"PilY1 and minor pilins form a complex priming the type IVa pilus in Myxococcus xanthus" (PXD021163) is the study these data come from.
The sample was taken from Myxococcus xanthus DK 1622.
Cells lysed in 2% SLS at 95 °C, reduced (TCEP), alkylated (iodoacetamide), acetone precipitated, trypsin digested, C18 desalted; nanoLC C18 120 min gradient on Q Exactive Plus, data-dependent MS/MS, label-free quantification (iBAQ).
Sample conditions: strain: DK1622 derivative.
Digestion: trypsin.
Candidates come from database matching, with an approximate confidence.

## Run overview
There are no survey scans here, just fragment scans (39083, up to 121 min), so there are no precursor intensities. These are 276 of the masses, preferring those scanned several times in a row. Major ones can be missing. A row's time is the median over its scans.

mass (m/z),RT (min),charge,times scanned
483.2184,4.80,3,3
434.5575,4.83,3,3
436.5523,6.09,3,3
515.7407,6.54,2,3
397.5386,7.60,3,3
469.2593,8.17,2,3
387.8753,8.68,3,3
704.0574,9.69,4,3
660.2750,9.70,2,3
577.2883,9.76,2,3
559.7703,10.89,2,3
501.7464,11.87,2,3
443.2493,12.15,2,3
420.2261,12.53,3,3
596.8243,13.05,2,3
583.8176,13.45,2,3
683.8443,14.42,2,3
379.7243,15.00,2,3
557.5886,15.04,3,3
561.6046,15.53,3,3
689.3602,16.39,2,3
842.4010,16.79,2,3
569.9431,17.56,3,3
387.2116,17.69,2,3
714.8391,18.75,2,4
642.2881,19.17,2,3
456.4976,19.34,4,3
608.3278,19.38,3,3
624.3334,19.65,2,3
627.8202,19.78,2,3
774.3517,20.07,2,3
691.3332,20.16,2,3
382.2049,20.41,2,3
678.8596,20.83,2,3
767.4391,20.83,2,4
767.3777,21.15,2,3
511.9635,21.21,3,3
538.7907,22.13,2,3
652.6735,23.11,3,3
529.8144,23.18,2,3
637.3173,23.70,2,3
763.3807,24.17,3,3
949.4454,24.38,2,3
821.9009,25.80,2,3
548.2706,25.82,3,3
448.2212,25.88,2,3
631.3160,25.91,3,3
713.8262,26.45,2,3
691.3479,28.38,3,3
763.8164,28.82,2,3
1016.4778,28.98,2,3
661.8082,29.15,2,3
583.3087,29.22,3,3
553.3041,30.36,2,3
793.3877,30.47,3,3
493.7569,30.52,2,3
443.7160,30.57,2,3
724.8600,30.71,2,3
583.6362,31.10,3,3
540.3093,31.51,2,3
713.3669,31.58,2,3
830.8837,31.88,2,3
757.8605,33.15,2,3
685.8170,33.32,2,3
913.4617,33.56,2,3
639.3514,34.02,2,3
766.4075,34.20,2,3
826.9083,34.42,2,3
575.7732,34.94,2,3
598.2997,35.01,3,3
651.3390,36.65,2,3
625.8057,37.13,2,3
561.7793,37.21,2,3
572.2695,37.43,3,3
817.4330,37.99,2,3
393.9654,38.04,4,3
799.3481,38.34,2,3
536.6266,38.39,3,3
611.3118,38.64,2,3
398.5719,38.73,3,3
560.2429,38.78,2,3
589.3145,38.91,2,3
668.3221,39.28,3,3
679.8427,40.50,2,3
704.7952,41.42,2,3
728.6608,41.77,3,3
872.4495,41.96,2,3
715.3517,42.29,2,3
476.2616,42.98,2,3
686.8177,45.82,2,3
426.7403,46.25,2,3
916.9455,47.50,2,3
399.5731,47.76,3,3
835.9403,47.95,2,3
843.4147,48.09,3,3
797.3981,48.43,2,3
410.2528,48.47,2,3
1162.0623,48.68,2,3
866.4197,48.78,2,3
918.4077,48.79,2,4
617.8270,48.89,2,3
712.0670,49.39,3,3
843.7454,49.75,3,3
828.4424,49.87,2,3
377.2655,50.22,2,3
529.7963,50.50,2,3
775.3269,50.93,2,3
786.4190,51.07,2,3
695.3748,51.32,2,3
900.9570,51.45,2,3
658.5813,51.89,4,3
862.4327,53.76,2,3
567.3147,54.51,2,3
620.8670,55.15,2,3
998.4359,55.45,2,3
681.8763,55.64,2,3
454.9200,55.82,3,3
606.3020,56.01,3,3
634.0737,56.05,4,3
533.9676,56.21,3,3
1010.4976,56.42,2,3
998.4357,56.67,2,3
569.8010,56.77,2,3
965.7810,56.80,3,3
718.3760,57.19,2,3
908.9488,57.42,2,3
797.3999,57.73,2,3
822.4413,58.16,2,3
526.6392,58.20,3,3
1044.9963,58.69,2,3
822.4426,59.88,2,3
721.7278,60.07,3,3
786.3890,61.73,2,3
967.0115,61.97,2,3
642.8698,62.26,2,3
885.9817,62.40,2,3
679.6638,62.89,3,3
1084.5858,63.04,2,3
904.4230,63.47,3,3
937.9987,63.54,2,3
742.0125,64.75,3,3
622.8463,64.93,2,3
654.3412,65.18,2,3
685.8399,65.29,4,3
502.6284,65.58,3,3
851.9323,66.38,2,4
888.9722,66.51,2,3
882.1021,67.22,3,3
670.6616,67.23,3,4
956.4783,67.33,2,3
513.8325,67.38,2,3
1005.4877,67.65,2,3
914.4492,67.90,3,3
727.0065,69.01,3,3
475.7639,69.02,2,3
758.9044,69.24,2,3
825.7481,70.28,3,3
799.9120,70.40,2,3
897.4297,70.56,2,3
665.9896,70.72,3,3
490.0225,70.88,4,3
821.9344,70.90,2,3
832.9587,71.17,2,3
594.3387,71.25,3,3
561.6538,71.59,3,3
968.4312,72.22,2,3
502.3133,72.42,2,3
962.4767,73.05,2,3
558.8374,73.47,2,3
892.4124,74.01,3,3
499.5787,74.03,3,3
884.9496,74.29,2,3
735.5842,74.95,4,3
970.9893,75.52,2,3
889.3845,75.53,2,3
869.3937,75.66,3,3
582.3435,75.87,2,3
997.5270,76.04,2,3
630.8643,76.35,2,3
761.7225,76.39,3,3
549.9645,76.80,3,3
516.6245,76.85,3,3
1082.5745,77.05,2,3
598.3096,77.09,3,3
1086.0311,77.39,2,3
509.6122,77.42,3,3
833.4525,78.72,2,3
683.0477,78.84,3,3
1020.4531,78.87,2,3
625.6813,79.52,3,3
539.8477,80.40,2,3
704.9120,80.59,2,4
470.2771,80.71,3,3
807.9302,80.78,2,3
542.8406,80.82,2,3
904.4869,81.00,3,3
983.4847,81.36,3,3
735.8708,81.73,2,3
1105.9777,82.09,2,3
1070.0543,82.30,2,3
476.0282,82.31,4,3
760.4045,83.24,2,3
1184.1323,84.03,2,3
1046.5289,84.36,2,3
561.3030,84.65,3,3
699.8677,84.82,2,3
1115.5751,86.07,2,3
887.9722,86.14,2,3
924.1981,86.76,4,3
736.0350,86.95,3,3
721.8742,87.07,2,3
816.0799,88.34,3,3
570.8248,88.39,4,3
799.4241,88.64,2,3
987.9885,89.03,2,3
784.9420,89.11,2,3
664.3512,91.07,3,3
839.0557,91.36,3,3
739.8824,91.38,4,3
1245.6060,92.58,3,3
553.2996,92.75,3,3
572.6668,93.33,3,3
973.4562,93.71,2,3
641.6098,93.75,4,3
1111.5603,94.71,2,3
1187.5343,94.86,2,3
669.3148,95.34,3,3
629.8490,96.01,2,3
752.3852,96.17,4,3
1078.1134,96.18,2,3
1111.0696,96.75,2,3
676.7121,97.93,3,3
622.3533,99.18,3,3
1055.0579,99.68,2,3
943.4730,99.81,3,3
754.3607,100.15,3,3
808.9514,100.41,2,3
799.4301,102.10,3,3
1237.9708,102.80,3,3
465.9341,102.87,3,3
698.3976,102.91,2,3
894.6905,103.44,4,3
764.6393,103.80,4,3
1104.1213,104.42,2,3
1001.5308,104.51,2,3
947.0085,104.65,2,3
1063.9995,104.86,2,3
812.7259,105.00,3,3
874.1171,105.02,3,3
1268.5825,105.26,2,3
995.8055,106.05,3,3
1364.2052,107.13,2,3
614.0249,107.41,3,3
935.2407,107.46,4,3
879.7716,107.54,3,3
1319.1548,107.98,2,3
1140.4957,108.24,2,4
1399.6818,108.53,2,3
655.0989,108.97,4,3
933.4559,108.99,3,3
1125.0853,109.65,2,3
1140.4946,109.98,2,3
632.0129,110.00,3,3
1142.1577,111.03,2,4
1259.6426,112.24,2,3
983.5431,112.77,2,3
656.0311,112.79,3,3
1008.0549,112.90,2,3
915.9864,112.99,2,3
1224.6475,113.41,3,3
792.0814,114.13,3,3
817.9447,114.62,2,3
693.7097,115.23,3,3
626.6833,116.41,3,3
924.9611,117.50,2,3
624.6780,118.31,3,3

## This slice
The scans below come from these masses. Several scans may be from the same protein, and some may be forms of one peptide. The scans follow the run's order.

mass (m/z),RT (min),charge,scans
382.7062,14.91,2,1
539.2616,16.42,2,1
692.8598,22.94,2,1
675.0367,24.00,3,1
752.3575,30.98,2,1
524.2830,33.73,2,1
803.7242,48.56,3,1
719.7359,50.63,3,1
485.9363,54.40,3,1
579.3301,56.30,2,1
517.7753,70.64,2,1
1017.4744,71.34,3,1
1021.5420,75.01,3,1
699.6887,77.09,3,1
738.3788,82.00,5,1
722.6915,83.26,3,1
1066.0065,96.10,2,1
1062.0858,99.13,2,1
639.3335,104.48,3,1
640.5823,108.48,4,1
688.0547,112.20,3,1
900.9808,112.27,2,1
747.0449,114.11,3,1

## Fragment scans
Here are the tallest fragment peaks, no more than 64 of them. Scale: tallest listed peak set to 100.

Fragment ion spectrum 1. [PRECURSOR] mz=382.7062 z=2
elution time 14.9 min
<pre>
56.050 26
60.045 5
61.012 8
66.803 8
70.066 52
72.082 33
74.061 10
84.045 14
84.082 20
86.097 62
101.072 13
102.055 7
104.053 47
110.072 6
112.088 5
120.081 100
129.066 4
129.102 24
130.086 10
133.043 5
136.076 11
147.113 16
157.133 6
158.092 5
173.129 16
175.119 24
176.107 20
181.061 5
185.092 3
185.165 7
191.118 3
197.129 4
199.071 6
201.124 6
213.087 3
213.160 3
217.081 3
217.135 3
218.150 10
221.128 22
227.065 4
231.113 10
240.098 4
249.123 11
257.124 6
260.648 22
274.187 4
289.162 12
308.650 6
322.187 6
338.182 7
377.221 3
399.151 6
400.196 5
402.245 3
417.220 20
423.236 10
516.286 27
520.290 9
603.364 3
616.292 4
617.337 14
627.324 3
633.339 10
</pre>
Proposed sequence: FTVQGGR 0.99
Protein: Ig domain protein (MXAN_5098, Q1D271)
Fragment assignments:
72.082 → imm V
74.061 → imm T
84.045 → imm Q-NH3
101.072 → imm Q
112.088 → imm R-NH3
120.081 → imm F
158.092 → y1-NH3
175.119 → y1
221.128 → a2
231.113 → b2-H2O
249.123 → b2
289.162 → y3
400.196 → y4-NH3
417.220 → y4
516.286 → y5
617.337 → y6

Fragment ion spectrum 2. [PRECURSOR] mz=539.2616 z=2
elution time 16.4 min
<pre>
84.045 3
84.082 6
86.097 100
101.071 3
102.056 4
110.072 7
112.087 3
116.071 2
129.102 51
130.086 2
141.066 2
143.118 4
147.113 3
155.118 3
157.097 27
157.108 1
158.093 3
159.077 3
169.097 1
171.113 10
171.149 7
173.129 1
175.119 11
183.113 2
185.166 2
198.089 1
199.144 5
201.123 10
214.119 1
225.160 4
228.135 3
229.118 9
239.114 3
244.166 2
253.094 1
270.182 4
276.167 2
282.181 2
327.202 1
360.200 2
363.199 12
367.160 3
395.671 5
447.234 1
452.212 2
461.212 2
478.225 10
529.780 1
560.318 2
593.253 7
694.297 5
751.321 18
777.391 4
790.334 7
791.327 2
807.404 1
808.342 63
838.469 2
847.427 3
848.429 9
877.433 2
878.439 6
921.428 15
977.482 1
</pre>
Proposed sequence: GVLGGTDDSTR 0.99
Protein: Uncharacterized protein (MXAN_3025, Q1D7Y9)
Fragment assignments:
86.097 → imm L/I
112.087 → imm R-NH3
129.102 → a2
141.066 → int GT-H2O
143.118 → int LG-CO
157.097 → b2
157.108 → y1-H2O
158.093 → y1-NH3
159.077 → int GT
171.113 → int LG
175.119 → y1
228.135 → int LGG
270.182 → b3
276.167 → y2
327.202 → b4
363.199 → y3
367.160 → y7-H2O 2+
395.671 → y8-H2O 2+
452.212 → y9-H2O 2+
478.225 → y4
593.253 → y5
694.297 → y6
751.321 → y7
790.334 → y8-H2O
808.342 → y8
921.428 → y9

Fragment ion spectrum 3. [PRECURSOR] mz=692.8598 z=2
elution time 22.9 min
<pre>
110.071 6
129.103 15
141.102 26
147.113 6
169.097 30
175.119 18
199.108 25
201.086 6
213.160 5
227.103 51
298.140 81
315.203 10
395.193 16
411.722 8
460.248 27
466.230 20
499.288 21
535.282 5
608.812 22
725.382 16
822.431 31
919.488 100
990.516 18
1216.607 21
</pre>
Proposed sequence: PAPEAPPPEPSPAK 0.99
Protein: TonB family protein (MXAN_5755, Q1D0D1)
Fragment assignments:
129.103 → y1-H2O
141.102 → a2
147.113 → y1
169.097 → b2
199.108 → int PE-CO
201.086 → int EA
227.103 → int PE
298.140 → int APE
315.203 → y3
395.193 → b4
411.722 → y8 2+
460.248 → y9 2+
466.230 → b5
499.288 → y5
608.812 → y12 2+
725.382 → y7
822.431 → y8
919.488 → y9

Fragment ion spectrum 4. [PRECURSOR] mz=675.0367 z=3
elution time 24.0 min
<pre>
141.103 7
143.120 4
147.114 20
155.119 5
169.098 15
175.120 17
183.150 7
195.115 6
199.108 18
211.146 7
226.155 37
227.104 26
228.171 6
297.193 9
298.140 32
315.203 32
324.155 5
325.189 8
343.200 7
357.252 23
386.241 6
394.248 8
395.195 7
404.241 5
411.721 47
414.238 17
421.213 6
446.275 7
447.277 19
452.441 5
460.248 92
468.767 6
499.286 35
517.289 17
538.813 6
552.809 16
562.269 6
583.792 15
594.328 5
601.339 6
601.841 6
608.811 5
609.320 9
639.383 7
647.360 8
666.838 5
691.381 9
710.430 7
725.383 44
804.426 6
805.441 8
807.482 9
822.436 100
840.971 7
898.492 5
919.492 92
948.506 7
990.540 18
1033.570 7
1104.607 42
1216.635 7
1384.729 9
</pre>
Relative to scan 3, the neutral mass is about 638.38 Da heavier. Recurring here: scan 3's y3, y5, y7, y8, y8 2+, y9, y9 2+ and y12 2+. Moved by the same mass: scan 3's b2 to 807.482 (b8 here), b4 to 1033.570 (b10 here), b5 to 1104.607 (b11 here).
Proposed sequence: KVDAPKPAPEAPPPEPSPAK 0.99
Protein: TonB family protein (MXAN_5755, Q1D0D1)
Fragment assignments:
141.103 → int AP-CO
147.114 → y1
169.098 → int AP
195.115 → int PP
199.108 → b4-NH3 2+
211.146 → b2-NH3
226.155 → int PK
227.104 → int PE
228.171 → b2
297.193 → y3-H2O
298.140 → int APE
315.203 → y3
324.155 → int PPE
325.189 → b3-H2O
343.200 → b3
386.241 → a4
394.248 → int APKP
395.195 → int PAPE
404.241 → b8 2+
411.721 → y8 2+
414.238 → b4
421.213 → int PPPE
460.248 → y9 2+
499.286 → y5
517.289 → b10 2+
552.809 → b11 2+
601.339 → b12 2+
601.841 → b12 2+ M+1
608.811 → y12 2+
639.383 → b6
725.383 → y7
804.426 → y8-H2O
805.441 → y16 2+
807.482 → b8
822.436 → y8
919.492 → y9
990.540 → y10
1033.570 → b10
1104.607 → b11
1216.635 → y12
1384.729 → y14

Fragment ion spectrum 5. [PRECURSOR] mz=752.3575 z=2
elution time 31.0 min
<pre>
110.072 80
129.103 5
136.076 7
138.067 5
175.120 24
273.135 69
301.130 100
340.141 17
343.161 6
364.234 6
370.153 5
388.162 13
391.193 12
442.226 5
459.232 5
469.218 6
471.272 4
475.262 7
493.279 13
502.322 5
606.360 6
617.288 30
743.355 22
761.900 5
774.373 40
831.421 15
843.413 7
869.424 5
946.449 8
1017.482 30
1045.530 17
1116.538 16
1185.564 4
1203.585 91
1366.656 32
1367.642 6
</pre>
Proposed sequence: HYSVADTIPESER 0.99
Protein: TonB family protein (MXAN_5755, Q1D0D1)
Fragment assignments:
110.072 → imm H
136.076 → imm Y
175.120 → y1
273.135 → a2
301.130 → b2
370.153 → b3-H2O
388.162 → b3
391.193 → y3
469.218 → b4-H2O
617.288 → y5
743.355 → prec-H2O 2+
831.421 → y7
869.424 → b8-H2O
946.449 → y8
1017.482 → y9
1185.564 → y11-H2O
1203.585 → y11
1366.656 → y12

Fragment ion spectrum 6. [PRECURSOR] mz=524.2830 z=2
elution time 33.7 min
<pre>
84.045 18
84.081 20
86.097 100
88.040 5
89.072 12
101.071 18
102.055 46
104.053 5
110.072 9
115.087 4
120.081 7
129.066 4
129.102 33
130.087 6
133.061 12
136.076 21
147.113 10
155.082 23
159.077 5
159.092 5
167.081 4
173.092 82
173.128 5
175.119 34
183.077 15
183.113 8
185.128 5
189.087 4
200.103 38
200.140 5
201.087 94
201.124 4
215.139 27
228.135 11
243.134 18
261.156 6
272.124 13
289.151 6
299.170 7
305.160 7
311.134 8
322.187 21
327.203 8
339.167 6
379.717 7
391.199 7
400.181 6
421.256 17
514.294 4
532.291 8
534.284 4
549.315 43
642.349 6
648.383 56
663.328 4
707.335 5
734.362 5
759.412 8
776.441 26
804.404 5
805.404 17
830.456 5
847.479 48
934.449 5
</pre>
Proposed sequence: AEAQVQVFR 0.99
Protein: Uncharacterized protein (MXAN_3025, Q1D7Y9)
Fragment assignments:
84.045 → imm E-H2O
101.071 → imm Q
102.055 → imm E
120.081 → imm F
173.092 → a2
175.119 → y1
183.077 → b2-H2O
200.103 → int AQ
200.140 → int QV-CO
201.087 → b2
228.135 → int QV
272.124 → b3
299.170 → int AQV
305.160 → y2-NH3
322.187 → y2
327.203 → int VQV
400.181 → b4
421.256 → y3
532.291 → y4-NH3
549.315 → y4
648.383 → y5
759.412 → y6-NH3
776.441 → y6
830.456 → y7-NH3
847.479 → y7

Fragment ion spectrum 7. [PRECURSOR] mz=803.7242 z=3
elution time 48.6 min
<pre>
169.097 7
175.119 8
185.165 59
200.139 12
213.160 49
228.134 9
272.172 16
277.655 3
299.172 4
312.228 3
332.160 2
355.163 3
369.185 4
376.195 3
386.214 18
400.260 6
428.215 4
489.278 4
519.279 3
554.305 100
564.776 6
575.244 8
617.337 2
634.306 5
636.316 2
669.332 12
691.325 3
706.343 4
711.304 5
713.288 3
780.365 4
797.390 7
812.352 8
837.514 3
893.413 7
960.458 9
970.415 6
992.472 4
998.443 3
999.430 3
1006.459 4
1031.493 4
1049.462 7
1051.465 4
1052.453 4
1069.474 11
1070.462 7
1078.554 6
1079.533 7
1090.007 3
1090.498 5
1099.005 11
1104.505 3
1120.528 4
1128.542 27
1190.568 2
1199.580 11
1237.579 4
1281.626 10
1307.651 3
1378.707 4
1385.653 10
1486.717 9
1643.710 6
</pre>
Proposed sequence: IVVSSDNAHTWAPAYQDPAPGGR 0.99
Protein: Ig domain protein (MXAN_5098, Q1D271)
Fragment assignments:
169.097 → int AP
175.119 → y1
185.165 → a2
213.160 → b2
277.655 → y6 2+
312.228 → b3
332.160 → int PAY
369.185 → y4-NH3
386.214 → y4
554.305 → y6
564.776 → y11 2+
575.244 → int PAYQD
669.332 → y7
780.365 → y8-NH3
797.390 → y8
960.458 → y9
1031.493 → y10
1090.007 → y21-H2O 2+
1090.498 → y21-NH3 2+
1099.005 → y21 2+
1128.542 → y11
1199.580 → y12
1281.626 → b12
1385.653 → y13
1486.717 → y14

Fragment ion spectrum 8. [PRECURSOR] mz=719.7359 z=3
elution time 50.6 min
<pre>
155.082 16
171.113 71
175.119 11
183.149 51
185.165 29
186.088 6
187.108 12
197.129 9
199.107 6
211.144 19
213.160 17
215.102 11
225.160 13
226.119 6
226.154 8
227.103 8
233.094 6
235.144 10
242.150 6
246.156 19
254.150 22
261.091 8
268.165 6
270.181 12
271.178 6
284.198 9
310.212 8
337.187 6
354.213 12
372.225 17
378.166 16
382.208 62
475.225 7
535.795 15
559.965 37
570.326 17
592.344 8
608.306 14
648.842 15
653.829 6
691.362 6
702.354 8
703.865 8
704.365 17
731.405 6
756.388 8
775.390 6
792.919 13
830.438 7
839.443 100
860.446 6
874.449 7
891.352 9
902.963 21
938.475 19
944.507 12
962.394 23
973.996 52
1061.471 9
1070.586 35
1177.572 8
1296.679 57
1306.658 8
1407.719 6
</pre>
Proposed sequence: VAVPIPGVQPEPSTSKPTPQK 0.90
Protein: TonB family protein (MXAN_5755, Q1D0D1)
Fragment assignments:
171.113 → b2
254.150 → int PGV
268.165 → int AVP
270.181 → b3
310.212 → int VPI
354.213 → y3-H2O
372.225 → y3
382.208 → int PGVQ
535.795 → y10 2+
570.326 → y5
592.344 → int PIPGVQ
608.306 → int PGVQPE
648.842 → y12 2+
703.865 → y13-H2O 2+
704.365 → y13-NH3 2+
830.438 → y16-H2O 2+
839.443 → y16 2+
944.507 → y18 2+
1070.586 → y10
1296.679 → y12
1407.719 → y13-NH3

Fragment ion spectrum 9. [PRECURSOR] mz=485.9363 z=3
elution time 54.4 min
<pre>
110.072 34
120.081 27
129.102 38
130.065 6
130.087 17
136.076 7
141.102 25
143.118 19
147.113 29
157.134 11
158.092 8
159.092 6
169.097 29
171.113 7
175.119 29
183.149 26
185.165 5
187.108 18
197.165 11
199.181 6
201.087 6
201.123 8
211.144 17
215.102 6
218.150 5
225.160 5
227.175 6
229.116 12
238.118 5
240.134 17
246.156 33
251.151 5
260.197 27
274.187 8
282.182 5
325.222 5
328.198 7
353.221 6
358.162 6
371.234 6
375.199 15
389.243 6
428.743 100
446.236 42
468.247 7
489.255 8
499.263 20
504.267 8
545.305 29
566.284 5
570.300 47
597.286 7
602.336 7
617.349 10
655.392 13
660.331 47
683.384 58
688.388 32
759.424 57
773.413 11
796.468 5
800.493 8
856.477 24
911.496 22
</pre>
Proposed sequence: QRVDALLDVAEAR 0.99
Protein: Uncharacterized protein (MXAN_3025, Q1D7Y9)
Fragment assignments:
158.092 → y1-NH3
175.119 → y1
246.156 → y2
375.199 → y3
446.236 → y4
499.263 → b4
545.305 → y5
570.300 → b5
655.392 → a6
660.331 → y6
683.384 → b6
773.413 → y7
796.468 → b7
911.496 → b8
Likely co-fragmented peptide: LPAALDELK (2+, m/z 485.29): y1 147.113, b2 211.144, y2 260.197, b3 282.182, b4 353.221, y3 389.243, y4 504.267, y5 617.349, y6 688.388, y7 759.424, y8 856.477

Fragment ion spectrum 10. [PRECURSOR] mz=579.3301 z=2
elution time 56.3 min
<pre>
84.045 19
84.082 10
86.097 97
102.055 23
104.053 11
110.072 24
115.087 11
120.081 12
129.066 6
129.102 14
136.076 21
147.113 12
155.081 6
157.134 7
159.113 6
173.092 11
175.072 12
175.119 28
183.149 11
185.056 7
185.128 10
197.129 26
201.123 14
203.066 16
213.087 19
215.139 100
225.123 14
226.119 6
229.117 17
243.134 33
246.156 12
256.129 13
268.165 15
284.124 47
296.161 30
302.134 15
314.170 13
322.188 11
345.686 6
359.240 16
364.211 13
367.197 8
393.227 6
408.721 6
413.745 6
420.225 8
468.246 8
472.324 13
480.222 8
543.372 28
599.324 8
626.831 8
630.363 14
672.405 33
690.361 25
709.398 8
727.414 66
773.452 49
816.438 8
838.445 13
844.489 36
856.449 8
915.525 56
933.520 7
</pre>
Proposed sequence: ELAATEALLAR 0.99
Protein: Uncharacterized protein (MXAN_3025, Q1D7Y9)
Fragment assignments:
84.045 → imm E-H2O
86.097 → imm L/I
102.055 → a1
155.081 → int AT-H2O
157.134 → int LA-CO
173.092 → int AT
175.119 → y1
185.128 → int LA
215.139 → a2
225.123 → b2-H2O
243.134 → b2
246.156 → y2
284.124 → int ATE-H2O
296.161 → b3-H2O
302.134 → int ATE
314.170 → b3
359.240 → y3
367.197 → b4-H2O
413.745 → y8-H2O 2+
468.246 → b5-H2O
472.324 → y4
672.405 → y6
773.452 → y7
844.489 → y8
915.525 → y9

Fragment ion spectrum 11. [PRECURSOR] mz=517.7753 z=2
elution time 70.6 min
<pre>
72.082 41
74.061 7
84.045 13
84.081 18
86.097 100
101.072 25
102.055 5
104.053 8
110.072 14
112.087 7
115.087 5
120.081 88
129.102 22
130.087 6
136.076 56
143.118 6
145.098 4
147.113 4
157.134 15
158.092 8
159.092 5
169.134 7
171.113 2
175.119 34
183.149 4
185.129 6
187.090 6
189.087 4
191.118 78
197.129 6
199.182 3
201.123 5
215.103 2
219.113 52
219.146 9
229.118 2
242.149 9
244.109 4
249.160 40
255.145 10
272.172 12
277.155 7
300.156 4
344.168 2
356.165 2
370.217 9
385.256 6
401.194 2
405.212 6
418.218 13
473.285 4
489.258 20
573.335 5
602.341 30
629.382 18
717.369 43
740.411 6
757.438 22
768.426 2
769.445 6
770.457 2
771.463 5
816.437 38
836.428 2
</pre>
Proposed sequence: AFVDLAGWR 0.99
Protein: Uncharacterized protein (MXAN_3025, Q1D7Y9)
Fragment assignments:
72.082 → imm V
86.097 → imm L/I
112.087 → imm R-NH3
120.081 → imm F
157.134 → int LA-CO
158.092 → y1-NH3
159.092 → imm W
175.119 → y1
185.129 → int LA
191.118 → a2
201.123 → int DL-CO
215.103 → int VD
219.113 → b2
229.118 → int DL
242.149 → int LAG
244.109 → int GW
300.156 → int DLA
344.168 → y2-NH3
401.194 → y3-NH3
418.218 → y3
489.258 → y4
602.341 → y5
717.369 → y6
816.437 → y7
Likely co-fragmented peptide: YLQLMLPR (2+, m/z 517.30): y2 272.172, b2 277.155, y3 385.256, b3 405.212, y5 629.382, y6 757.438

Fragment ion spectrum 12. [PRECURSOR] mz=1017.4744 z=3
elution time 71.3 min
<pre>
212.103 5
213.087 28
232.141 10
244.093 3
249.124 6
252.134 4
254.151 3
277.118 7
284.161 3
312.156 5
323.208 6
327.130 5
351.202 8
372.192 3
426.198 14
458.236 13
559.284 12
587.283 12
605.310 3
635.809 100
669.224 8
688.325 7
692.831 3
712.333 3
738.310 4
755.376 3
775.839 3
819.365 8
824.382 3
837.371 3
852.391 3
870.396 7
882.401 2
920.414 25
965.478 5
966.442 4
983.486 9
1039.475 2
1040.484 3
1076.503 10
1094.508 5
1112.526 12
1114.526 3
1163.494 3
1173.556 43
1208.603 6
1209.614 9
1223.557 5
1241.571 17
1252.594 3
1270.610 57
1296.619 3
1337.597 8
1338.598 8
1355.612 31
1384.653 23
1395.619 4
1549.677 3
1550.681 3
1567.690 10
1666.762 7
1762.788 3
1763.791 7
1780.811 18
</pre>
Proposed sequence: EFIEVHDLEENPDVNPPGVTMETPEGR 0.99
Protein: Uncharacterized protein (MXAN_3025, Q1D7Y9)
Fragment assignments:
212.103 → int NP
213.087 → int PD
232.141 → y2
244.093 → int EN
249.124 → a2
252.134 → int PPG
254.151 → int PGV
277.118 → b2
312.156 → int PDV
327.130 → int NPD
351.202 → int PPGV
372.192 → b3-H2O
426.198 → int NPDV
458.236 → y4
559.284 → y5
587.283 → y11 2+
635.809 → y12 2+
688.325 → y6
692.831 → y13 2+
755.376 → b6
775.839 → b13-NH3 2+
819.365 → y7
852.391 → b7-H2O
870.396 → b7
920.414 → y8
965.478 → b8-H2O
983.486 → b8
1076.503 → y10
1094.508 → b9-H2O
1112.526 → b9
1173.556 → y11
1223.557 → b10-H2O
1241.571 → b10
1252.594 → y12-H2O
1270.610 → y12
1337.597 → b11-H2O
1338.598 → b11-NH3
1355.612 → b11
1384.653 → y13
1549.677 → b13-H2O
1550.681 → b13-H2O M+1
1567.690 → b13
1666.762 → b14
1762.788 → b15-H2O
1763.791 → b15-NH3
1780.811 → b15

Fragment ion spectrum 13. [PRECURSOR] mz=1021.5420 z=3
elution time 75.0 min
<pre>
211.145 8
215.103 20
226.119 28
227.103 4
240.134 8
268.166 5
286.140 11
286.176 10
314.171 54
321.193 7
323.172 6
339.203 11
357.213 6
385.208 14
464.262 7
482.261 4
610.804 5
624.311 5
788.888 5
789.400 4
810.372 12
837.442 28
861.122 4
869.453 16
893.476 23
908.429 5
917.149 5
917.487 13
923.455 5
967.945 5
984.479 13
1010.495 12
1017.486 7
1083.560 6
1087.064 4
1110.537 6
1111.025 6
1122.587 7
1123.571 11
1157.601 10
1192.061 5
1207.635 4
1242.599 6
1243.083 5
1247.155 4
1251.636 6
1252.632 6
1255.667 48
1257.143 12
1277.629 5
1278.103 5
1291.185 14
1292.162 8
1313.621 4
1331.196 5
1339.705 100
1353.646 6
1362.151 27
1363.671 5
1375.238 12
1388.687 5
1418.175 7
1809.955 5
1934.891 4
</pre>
Proposed sequence: VDVAPAPVAATRPGLAPTTGHVDYLEAAFR 0.90
Protein: Uncharacterized protein (MXAN_3025, Q1D7Y9)
Fragment assignments:
215.103 → b2
240.134 → int APA
268.166 → int VAP
286.140 → int DVA
286.176 → a3
314.171 → b3
357.213 → a4
385.208 → b4
464.262 → y4
482.261 → b5
610.804 → y10 2+
788.888 → y14 2+
869.453 → y7
917.149 → y27 3+
917.487 → y27 3+ M+1
984.479 → y8
1157.601 → y22 2+
1247.155 → y24-NH3 2+
1255.667 → y24 2+
1277.629 → y11
1291.185 → y25 2+
1331.196 → y26-NH3 2+
1339.705 → y26 2+
Likely co-fragmented peptide: IPQPAATYSVVGNMNEHQLSIGESTFGGR (3+, m/z 1020.83): b2 211.145, b3 339.203, y6 624.311, y8 810.372, y9 923.455, y10 1010.495, y11 1123.571, y12 1251.636, y13 1388.687

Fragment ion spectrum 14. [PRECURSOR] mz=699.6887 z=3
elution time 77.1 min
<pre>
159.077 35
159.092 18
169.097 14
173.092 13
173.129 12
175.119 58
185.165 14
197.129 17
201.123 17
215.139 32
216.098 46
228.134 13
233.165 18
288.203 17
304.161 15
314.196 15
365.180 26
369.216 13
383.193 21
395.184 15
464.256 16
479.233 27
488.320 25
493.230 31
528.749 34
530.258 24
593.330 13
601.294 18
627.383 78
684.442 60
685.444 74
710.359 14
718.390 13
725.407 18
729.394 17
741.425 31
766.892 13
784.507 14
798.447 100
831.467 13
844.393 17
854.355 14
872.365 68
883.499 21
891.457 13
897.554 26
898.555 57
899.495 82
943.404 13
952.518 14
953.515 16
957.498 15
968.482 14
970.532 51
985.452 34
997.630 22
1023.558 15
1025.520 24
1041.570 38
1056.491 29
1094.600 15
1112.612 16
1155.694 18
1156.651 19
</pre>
Proposed sequence: AWHGN(deam)GTFLAAATGNPELLR 0.90
Protein: Ig domain protein (MXAN_5098, Q1D271)
Fragment assignments:
159.077 → int GT
159.092 → imm W
173.092 → int AT
175.119 → y1
288.203 → y2
314.196 → y5 2+
395.184 → b3
493.230 → b9 2+
528.749 → b10 2+
627.383 → y5
741.425 → y6
798.447 → y7
854.355 → b8-H2O
872.365 → b8
899.495 → y8
952.518 → y9-H2O
953.515 → y9-H2O M+1
970.532 → y9
985.452 → b9
1023.558 → y10-H2O
1041.570 → y10
1056.491 → b10
1094.600 → y11-H2O
1112.612 → y11

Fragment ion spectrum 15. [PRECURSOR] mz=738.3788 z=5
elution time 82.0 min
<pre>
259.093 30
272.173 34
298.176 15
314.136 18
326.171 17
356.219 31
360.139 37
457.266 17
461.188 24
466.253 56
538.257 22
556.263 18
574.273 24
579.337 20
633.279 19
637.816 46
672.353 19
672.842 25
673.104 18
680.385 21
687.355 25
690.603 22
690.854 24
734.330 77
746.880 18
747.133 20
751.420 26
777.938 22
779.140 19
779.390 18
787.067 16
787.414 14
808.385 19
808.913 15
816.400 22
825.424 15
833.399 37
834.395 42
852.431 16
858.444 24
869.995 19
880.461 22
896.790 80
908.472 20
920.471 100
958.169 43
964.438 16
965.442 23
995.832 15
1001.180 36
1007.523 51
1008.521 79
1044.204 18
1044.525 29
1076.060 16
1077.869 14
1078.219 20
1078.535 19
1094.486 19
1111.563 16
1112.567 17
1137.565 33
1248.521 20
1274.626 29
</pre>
Proposed sequence: unassigned

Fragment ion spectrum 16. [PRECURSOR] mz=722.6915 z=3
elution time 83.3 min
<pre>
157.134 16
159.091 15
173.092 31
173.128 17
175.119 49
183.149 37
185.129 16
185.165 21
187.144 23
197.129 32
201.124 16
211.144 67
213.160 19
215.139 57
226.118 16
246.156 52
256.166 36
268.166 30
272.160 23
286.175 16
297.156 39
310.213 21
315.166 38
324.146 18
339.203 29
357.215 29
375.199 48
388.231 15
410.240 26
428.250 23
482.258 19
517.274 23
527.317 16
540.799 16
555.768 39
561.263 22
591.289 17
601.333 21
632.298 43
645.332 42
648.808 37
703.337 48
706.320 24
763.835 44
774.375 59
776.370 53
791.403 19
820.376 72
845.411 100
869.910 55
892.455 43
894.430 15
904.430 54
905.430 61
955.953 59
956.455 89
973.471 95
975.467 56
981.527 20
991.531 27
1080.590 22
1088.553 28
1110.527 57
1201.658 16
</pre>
Proposed sequence: AAITAVLDDWHQAAAAADEAR 0.99
Protein: SnoaL-like domain-containing protein (MXAN_0825, Q1DE35)
Fragment assignments:
157.134 → int AI-CO
159.091 → imm W
173.092 → int TA
175.119 → y1
185.129 → int AI
185.165 → int VL-CO
187.144 → int IT-CO
197.129 → int IT-H2O
213.160 → int VL
215.139 → int IT
246.156 → y2
256.166 → b3
268.166 → int AIT-H2O
272.160 → int TAV
286.175 → int AIT
324.146 → int WH
339.203 → b4-H2O
357.215 → b4
375.199 → y3
410.240 → b5-H2O
428.250 → b5
527.317 → b6
555.768 → y11 2+
561.263 → y5
632.298 → y6
648.808 → y12 2+
703.337 → y7
706.320 → y13 2+
763.835 → y14 2+
774.375 → y8
820.376 → y15 2+
845.411 → y9
869.910 → y16 2+
905.430 → y17 2+
955.953 → y18 2+
956.455 → y18 2+ M+1
973.471 → y10
1110.527 → y11

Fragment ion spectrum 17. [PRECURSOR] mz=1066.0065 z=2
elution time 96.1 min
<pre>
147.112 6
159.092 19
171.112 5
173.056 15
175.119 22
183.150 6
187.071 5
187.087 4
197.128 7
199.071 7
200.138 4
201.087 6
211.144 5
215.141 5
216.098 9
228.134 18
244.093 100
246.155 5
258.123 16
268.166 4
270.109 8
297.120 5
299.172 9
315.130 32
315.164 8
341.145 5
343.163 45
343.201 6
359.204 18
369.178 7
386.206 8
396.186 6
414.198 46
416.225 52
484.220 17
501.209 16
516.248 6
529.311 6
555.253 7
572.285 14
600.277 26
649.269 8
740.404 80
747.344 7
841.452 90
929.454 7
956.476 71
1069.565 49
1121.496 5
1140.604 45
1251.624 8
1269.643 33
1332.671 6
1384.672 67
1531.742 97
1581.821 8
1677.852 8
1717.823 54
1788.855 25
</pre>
Proposed sequence: DGAVAWFDEALDTPNLGPSR 0.99
Protein: SnoaL-like domain-containing protein (MXAN_0825, Q1DE35)
Fragment assignments:
159.092 → imm W
171.112 → int AV
173.056 → b2
175.119 → y1
200.138 → int NL-CO
201.087 → int EA
216.098 → a3
228.134 → int NL
244.093 → b3
258.123 → int AW
268.166 → int LGP
299.172 → int GAVA
315.164 → a4
343.163 → b4
359.204 → y3
386.206 → a5
396.186 → b5-H2O
414.198 → b5
416.225 → y4
529.311 → y5
572.285 → a6
600.277 → b6
740.404 → y7
747.344 → b7
841.452 → y8
956.476 → y9
1069.565 → y10
1140.604 → y11
1251.624 → y12-H2O
1269.643 → y12
1384.672 → y13
1531.742 → y14
1717.823 → y15
1788.855 → y16

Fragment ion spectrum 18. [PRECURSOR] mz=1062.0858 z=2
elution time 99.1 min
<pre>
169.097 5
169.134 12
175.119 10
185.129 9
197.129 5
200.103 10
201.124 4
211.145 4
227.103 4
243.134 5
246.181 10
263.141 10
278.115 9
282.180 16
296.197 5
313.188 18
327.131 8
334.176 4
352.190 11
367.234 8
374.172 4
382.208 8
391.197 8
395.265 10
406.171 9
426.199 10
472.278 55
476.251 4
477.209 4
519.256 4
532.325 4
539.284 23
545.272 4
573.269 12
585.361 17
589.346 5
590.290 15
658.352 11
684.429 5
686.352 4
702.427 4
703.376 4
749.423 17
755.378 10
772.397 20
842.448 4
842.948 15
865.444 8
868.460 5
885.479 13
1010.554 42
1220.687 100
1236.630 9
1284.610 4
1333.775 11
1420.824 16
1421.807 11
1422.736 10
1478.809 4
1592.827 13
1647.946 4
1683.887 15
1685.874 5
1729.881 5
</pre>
Proposed sequence: IAQYNLSIPIPNDVLPEVK 0.90
Protein: SnoaL-like domain-containing protein (MXAN_0825, Q1DE35)
Fragment assignments:
185.129 → b2
200.103 → int AQ
201.124 → int LS
211.145 → int IP
227.103 → int PE
246.181 → y2
278.115 → int YN
313.188 → b3
327.131 → int PND
391.197 → int YNL
406.171 → int QYN
426.199 → int PNDV
472.278 → y4
476.251 → b4
477.209 → int AQYN
519.256 → int QYNL
539.284 → int PNDVL
573.269 → b5-NH3
585.361 → y5
590.290 → b5
684.429 → y6
686.352 → b6-NH3
703.376 → b6
772.397 → b7-H2O
885.479 → b8-H2O
1010.554 → y9
1220.687 → y11
1333.775 → y12
1422.736 → b13-NH3
1647.946 → y15

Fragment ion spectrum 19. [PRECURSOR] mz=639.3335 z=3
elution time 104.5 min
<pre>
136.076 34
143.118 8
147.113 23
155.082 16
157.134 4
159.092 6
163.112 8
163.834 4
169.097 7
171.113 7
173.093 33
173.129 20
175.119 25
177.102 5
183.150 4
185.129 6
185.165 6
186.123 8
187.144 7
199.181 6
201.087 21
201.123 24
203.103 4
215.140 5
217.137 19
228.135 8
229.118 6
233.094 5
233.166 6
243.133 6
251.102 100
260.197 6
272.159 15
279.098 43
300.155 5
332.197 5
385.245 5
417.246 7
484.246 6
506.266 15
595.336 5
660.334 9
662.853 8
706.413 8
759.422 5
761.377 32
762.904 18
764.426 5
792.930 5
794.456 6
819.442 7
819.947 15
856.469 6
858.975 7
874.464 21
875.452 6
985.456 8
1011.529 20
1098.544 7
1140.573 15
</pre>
Proposed sequence: DYLSLALEHLTGADLER 0.99
Protein: Uncharacterized protein (MXAN_3025, Q1D7Y9)
Fragment assignments:
136.076 → imm Y
157.134 → int LA-CO
173.129 → int LS-CO
175.119 → y1
185.129 → int LA
187.144 → int LT-CO
201.123 → int LS
215.140 → int LT
229.118 → int DL
243.133 → int LE
251.102 → a2
272.159 → int SLA
279.098 → b2
300.155 → int ADL
385.245 → int LSLA
417.246 → y3
506.266 → y9 2+
660.334 → y6
662.853 → y12 2+
761.377 → y7
762.904 → y14 2+
819.442 → y15 2+
874.464 → y8
1011.529 → y9
1140.573 → y10

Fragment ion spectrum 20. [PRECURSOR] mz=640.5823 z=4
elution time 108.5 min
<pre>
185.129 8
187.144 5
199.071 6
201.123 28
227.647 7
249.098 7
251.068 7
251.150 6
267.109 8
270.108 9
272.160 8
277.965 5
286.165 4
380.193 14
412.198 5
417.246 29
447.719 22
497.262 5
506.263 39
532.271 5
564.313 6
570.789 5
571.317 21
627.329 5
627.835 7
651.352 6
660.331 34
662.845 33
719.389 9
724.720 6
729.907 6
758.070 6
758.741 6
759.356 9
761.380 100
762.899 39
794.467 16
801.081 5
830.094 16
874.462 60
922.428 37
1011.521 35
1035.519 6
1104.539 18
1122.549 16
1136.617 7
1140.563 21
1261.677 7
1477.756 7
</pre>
Relative to scan 19, this peptide measures about 643.32 Da heavier. The peaks in common include that scan's y6, y7, y8, y9, y9 2+, y10, y12 2+ and y14 2+. Moved by the same mass: scan 19's b2 to 922.428 (b8 here).
Proposed sequence: ASETVRDYLSLALEHLTGADLER 0.99
Protein: Uncharacterized protein (MXAN_3025, Q1D7Y9)
Fragment assignments:
185.129 → int LA
201.123 → int TV
249.098 → int EH-H2O
251.150 → int HL
267.109 → int EH
270.108 → b3-H2O
272.160 → int SLA
380.193 → int LEH
417.246 → y3
497.262 → y9-H2O 2+
506.263 → y9 2+
532.271 → y4
570.789 → y10 2+
627.329 → y11 2+
627.835 → y11 2+ M+1
660.331 → y6
662.845 → y12 2+
719.389 → y13 2+
758.070 → y20 3+
759.356 → b7
761.380 → y7
762.899 → y14 2+
801.081 → y21 3+
830.094 → y22 3+
874.462 → y8
922.428 → b8
1011.521 → y9
1035.519 → b9
1104.539 → b10-H2O
1122.549 → b10
1140.563 → y10

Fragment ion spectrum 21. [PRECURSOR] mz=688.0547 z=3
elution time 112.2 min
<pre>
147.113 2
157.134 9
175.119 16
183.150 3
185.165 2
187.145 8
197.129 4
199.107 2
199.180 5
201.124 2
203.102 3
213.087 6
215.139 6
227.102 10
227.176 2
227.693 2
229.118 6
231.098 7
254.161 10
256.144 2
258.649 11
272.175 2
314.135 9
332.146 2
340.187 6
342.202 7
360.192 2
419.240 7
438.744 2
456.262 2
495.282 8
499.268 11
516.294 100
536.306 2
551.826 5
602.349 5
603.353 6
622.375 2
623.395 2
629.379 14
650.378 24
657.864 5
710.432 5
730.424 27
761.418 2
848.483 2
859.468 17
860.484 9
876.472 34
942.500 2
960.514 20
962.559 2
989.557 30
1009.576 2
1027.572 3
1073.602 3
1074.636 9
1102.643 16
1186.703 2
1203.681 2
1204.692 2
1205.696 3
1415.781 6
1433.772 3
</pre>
Proposed sequence: RPWPLPELLTETLPPFR 0.99
Protein: Ig domain protein (MXAN_5098, Q1D271)
Fragment assignments:
175.119 → y1
187.145 → int LT-CO
197.129 → int LT-H2O
199.107 → int PE-CO
199.180 → int LL-CO
203.102 → int TE-CO
213.087 → int TE-H2O
215.139 → int LT
227.102 → int PE
227.176 → int LL
231.098 → int TE
254.161 → b2
258.649 → y4 2+
314.135 → int TET-H2O
332.146 → int TET
340.187 → int LPE
419.240 → y3
438.744 → b7 2+
495.282 → b8 2+
499.268 → y4-NH3
516.294 → y4
551.826 → b9 2+
602.349 → b10 2+
629.379 → y5
650.378 → b5
657.864 → b11-H2O 2+
730.424 → y6
848.483 → a7
859.468 → y7
876.472 → b7
942.500 → y8-H2O
960.514 → y8
989.557 → b8
1073.602 → y9
1102.643 → b9
1203.681 → b10
1204.692 → b10 M+1
1205.696 → b10 M+2
1415.781 → b12-H2O
1433.772 → b12

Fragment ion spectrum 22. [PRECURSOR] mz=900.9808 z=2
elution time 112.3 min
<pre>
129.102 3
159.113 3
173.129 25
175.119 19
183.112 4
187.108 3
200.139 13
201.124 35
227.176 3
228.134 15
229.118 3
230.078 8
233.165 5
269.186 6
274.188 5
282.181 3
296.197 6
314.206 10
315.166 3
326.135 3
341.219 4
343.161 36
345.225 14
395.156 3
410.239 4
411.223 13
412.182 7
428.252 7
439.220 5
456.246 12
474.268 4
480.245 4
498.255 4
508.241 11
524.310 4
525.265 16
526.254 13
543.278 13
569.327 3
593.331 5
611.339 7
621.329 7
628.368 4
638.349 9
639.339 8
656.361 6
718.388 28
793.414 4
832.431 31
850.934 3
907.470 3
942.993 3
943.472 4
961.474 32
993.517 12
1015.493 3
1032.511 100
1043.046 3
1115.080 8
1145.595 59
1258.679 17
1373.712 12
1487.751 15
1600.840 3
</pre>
Proposed sequence: SLLNDLIAENPFEAVR 0.99
Protein: Uncharacterized protein (MXAN_3025, Q1D7Y9)
Fragment assignments:
173.129 → a2
175.119 → y1
183.112 → b2-H2O
200.139 → int LN-CO
201.124 → b2
227.176 → int LL
228.134 → int LN
229.118 → int DL
230.078 → int ND
274.188 → y2
296.197 → b3-H2O
314.206 → b3
341.219 → int LLN
343.161 → int LND
345.225 → y3
410.239 → b4-H2O
411.223 → b4-NH3
412.182 → int AENP
428.252 → b4
456.246 → int LLND
474.268 → y4
508.241 → y9-NH3 2+
525.265 → b5-H2O
526.254 → b5-NH3
543.278 → b5
628.368 → a6
638.349 → b6-H2O
639.339 → b6-NH3
656.361 → b6
718.388 → y6
832.431 → y7
943.472 → y8-H2O
961.474 → y8
1015.493 → y9-NH3
1032.511 → y9
1145.595 → y10
1258.679 → y11
1373.712 → y12
1487.751 → y13
1600.840 → y14

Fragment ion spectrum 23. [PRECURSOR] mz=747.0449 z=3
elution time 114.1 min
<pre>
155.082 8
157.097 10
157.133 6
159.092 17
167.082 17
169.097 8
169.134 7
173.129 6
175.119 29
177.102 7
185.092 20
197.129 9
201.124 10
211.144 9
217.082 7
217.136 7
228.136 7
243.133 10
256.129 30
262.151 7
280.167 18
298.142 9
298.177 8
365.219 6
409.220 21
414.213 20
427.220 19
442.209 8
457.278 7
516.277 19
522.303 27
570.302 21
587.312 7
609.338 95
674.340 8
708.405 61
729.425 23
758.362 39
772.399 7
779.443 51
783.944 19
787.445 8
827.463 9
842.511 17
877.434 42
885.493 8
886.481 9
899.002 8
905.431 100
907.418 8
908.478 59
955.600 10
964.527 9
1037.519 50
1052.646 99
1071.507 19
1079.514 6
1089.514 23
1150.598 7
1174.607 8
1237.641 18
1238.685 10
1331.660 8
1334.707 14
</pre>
Proposed sequence: GRLQDMGFPSLEEAVSLFSR 0.99
Protein: Uncharacterized protein (MXAN_3025, Q1D7Y9)
Fragment assignments:
157.097 → int PS-CO
167.082 → int PS-H2O
173.129 → int SL-CO
175.119 → y1
185.092 → int PS
201.124 → int SL
228.136 → b4 2+
243.133 → int LE
262.151 → y2
280.167 → int PSL-H2O
298.177 → int PSL
409.220 → y3
427.220 → int PSLE
522.303 → y4
570.302 → b5
609.338 → y5
708.405 → y6
758.362 → b7
779.443 → y7
877.434 → a8
905.431 → b8
908.478 → y8
1037.519 → y9
1071.507 → b10-H2O
1089.514 → b10
1150.598 → y10
1237.641 → y11
1331.660 → b12
1334.707 → y12

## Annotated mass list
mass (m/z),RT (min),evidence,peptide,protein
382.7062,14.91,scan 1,FTVQGGR,Ig domain protein (Q1D271)
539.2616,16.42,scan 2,GVLGGTDDSTR,Uncharacterized protein (Q1D7Y9)
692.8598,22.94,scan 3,PAPEAPPPEPSPAK,TonB family protein (Q1D0D1)
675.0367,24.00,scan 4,KVDAPKPAPEAPPPEPSPAK,TonB family protein (Q1D0D1)
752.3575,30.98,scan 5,HYSVADTIPESER,TonB family protein (Q1D0D1)
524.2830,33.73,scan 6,AEAQVQVFR,Uncharacterized protein (Q1D7Y9)
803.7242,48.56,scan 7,IVVSSDNAHTWAPAYQDPAPGGR,Ig domain protein (Q1D271)
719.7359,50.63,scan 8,VAVPIPGVQPEPSTSKPTPQK,TonB family protein (Q1D0D1)
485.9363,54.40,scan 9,QRVDALLDVAEAR,Uncharacterized protein (Q1D7Y9)
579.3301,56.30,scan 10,ELAATEALLAR,Uncharacterized protein (Q1D7Y9)
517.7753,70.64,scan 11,AFVDLAGWR,Uncharacterized protein (Q1D7Y9)
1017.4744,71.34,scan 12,EFIEVHDLEENPDVNPPGVTMETPEGR,Uncharacterized protein (Q1D7Y9)
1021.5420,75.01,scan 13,VDVAPAPVAATRPGLAPTTGHVDYLEAAFR,Uncharacterized protein (Q1D7Y9)
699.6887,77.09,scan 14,AWHGN(deam)GTFLAAATGNPELLR,Ig domain protein (Q1D271)
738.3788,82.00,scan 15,unlabelled,-
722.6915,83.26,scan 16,AAITAVLDDWHQAAAAADEAR,SnoaL-like domain-containing protein (Q1DE35)
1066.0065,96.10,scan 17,DGAVAWFDEALDTPNLGPSR,SnoaL-like domain-containing protein (Q1DE35)
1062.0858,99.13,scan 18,IAQYNLSIPIPNDVLPEVK,SnoaL-like domain-containing protein (Q1DE35)
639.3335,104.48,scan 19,DYLSLALEHLTGADLER,Uncharacterized protein (Q1D7Y9)
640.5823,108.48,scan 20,ASETVRDYLSLALEHLTGADLER,Uncharacterized protein (Q1D7Y9)
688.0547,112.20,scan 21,RPWPLPELLTETLPPFR,Ig domain protein (Q1D271)
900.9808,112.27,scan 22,SLLNDLIAENPFEAVR,Uncharacterized protein (Q1D7Y9)
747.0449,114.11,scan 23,GRLQDMGFPSLEEAVSLFSR,Uncharacterized protein (Q1D7Y9)

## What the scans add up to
- Scans 1, 7, 14 and 21: 4 peptides of Ig domain protein (MXAN_5098, Q1D271). These scans cover residues 212-231, 272-294, 520-536 and 630-636 of its 739 residues.
- Scans 2, 6, 9, 10, 11, 12, 13, 19, 20, 22 and 23: 11 peptides of Uncharacterized protein (MXAN_3025, Q1D7Y9). These scans cover residues 46-58, 95-103, 147-173, 190-205, 228-277, 315-337 and 417-447 of its 571 residues.
- Scans 3, 4, 5 and 8: 4 peptides of TonB family protein (MXAN_5755, Q1D0D1). These scans cover residues 83-123 and 182-194 of its 262 residues.
- Scans 16, 17 and 18: 3 peptides of SnoaL-like domain-containing protein (MXAN_0825, Q1DE35). These scans cover residues 40-60, 113-132 and 146-164 of its 208 residues.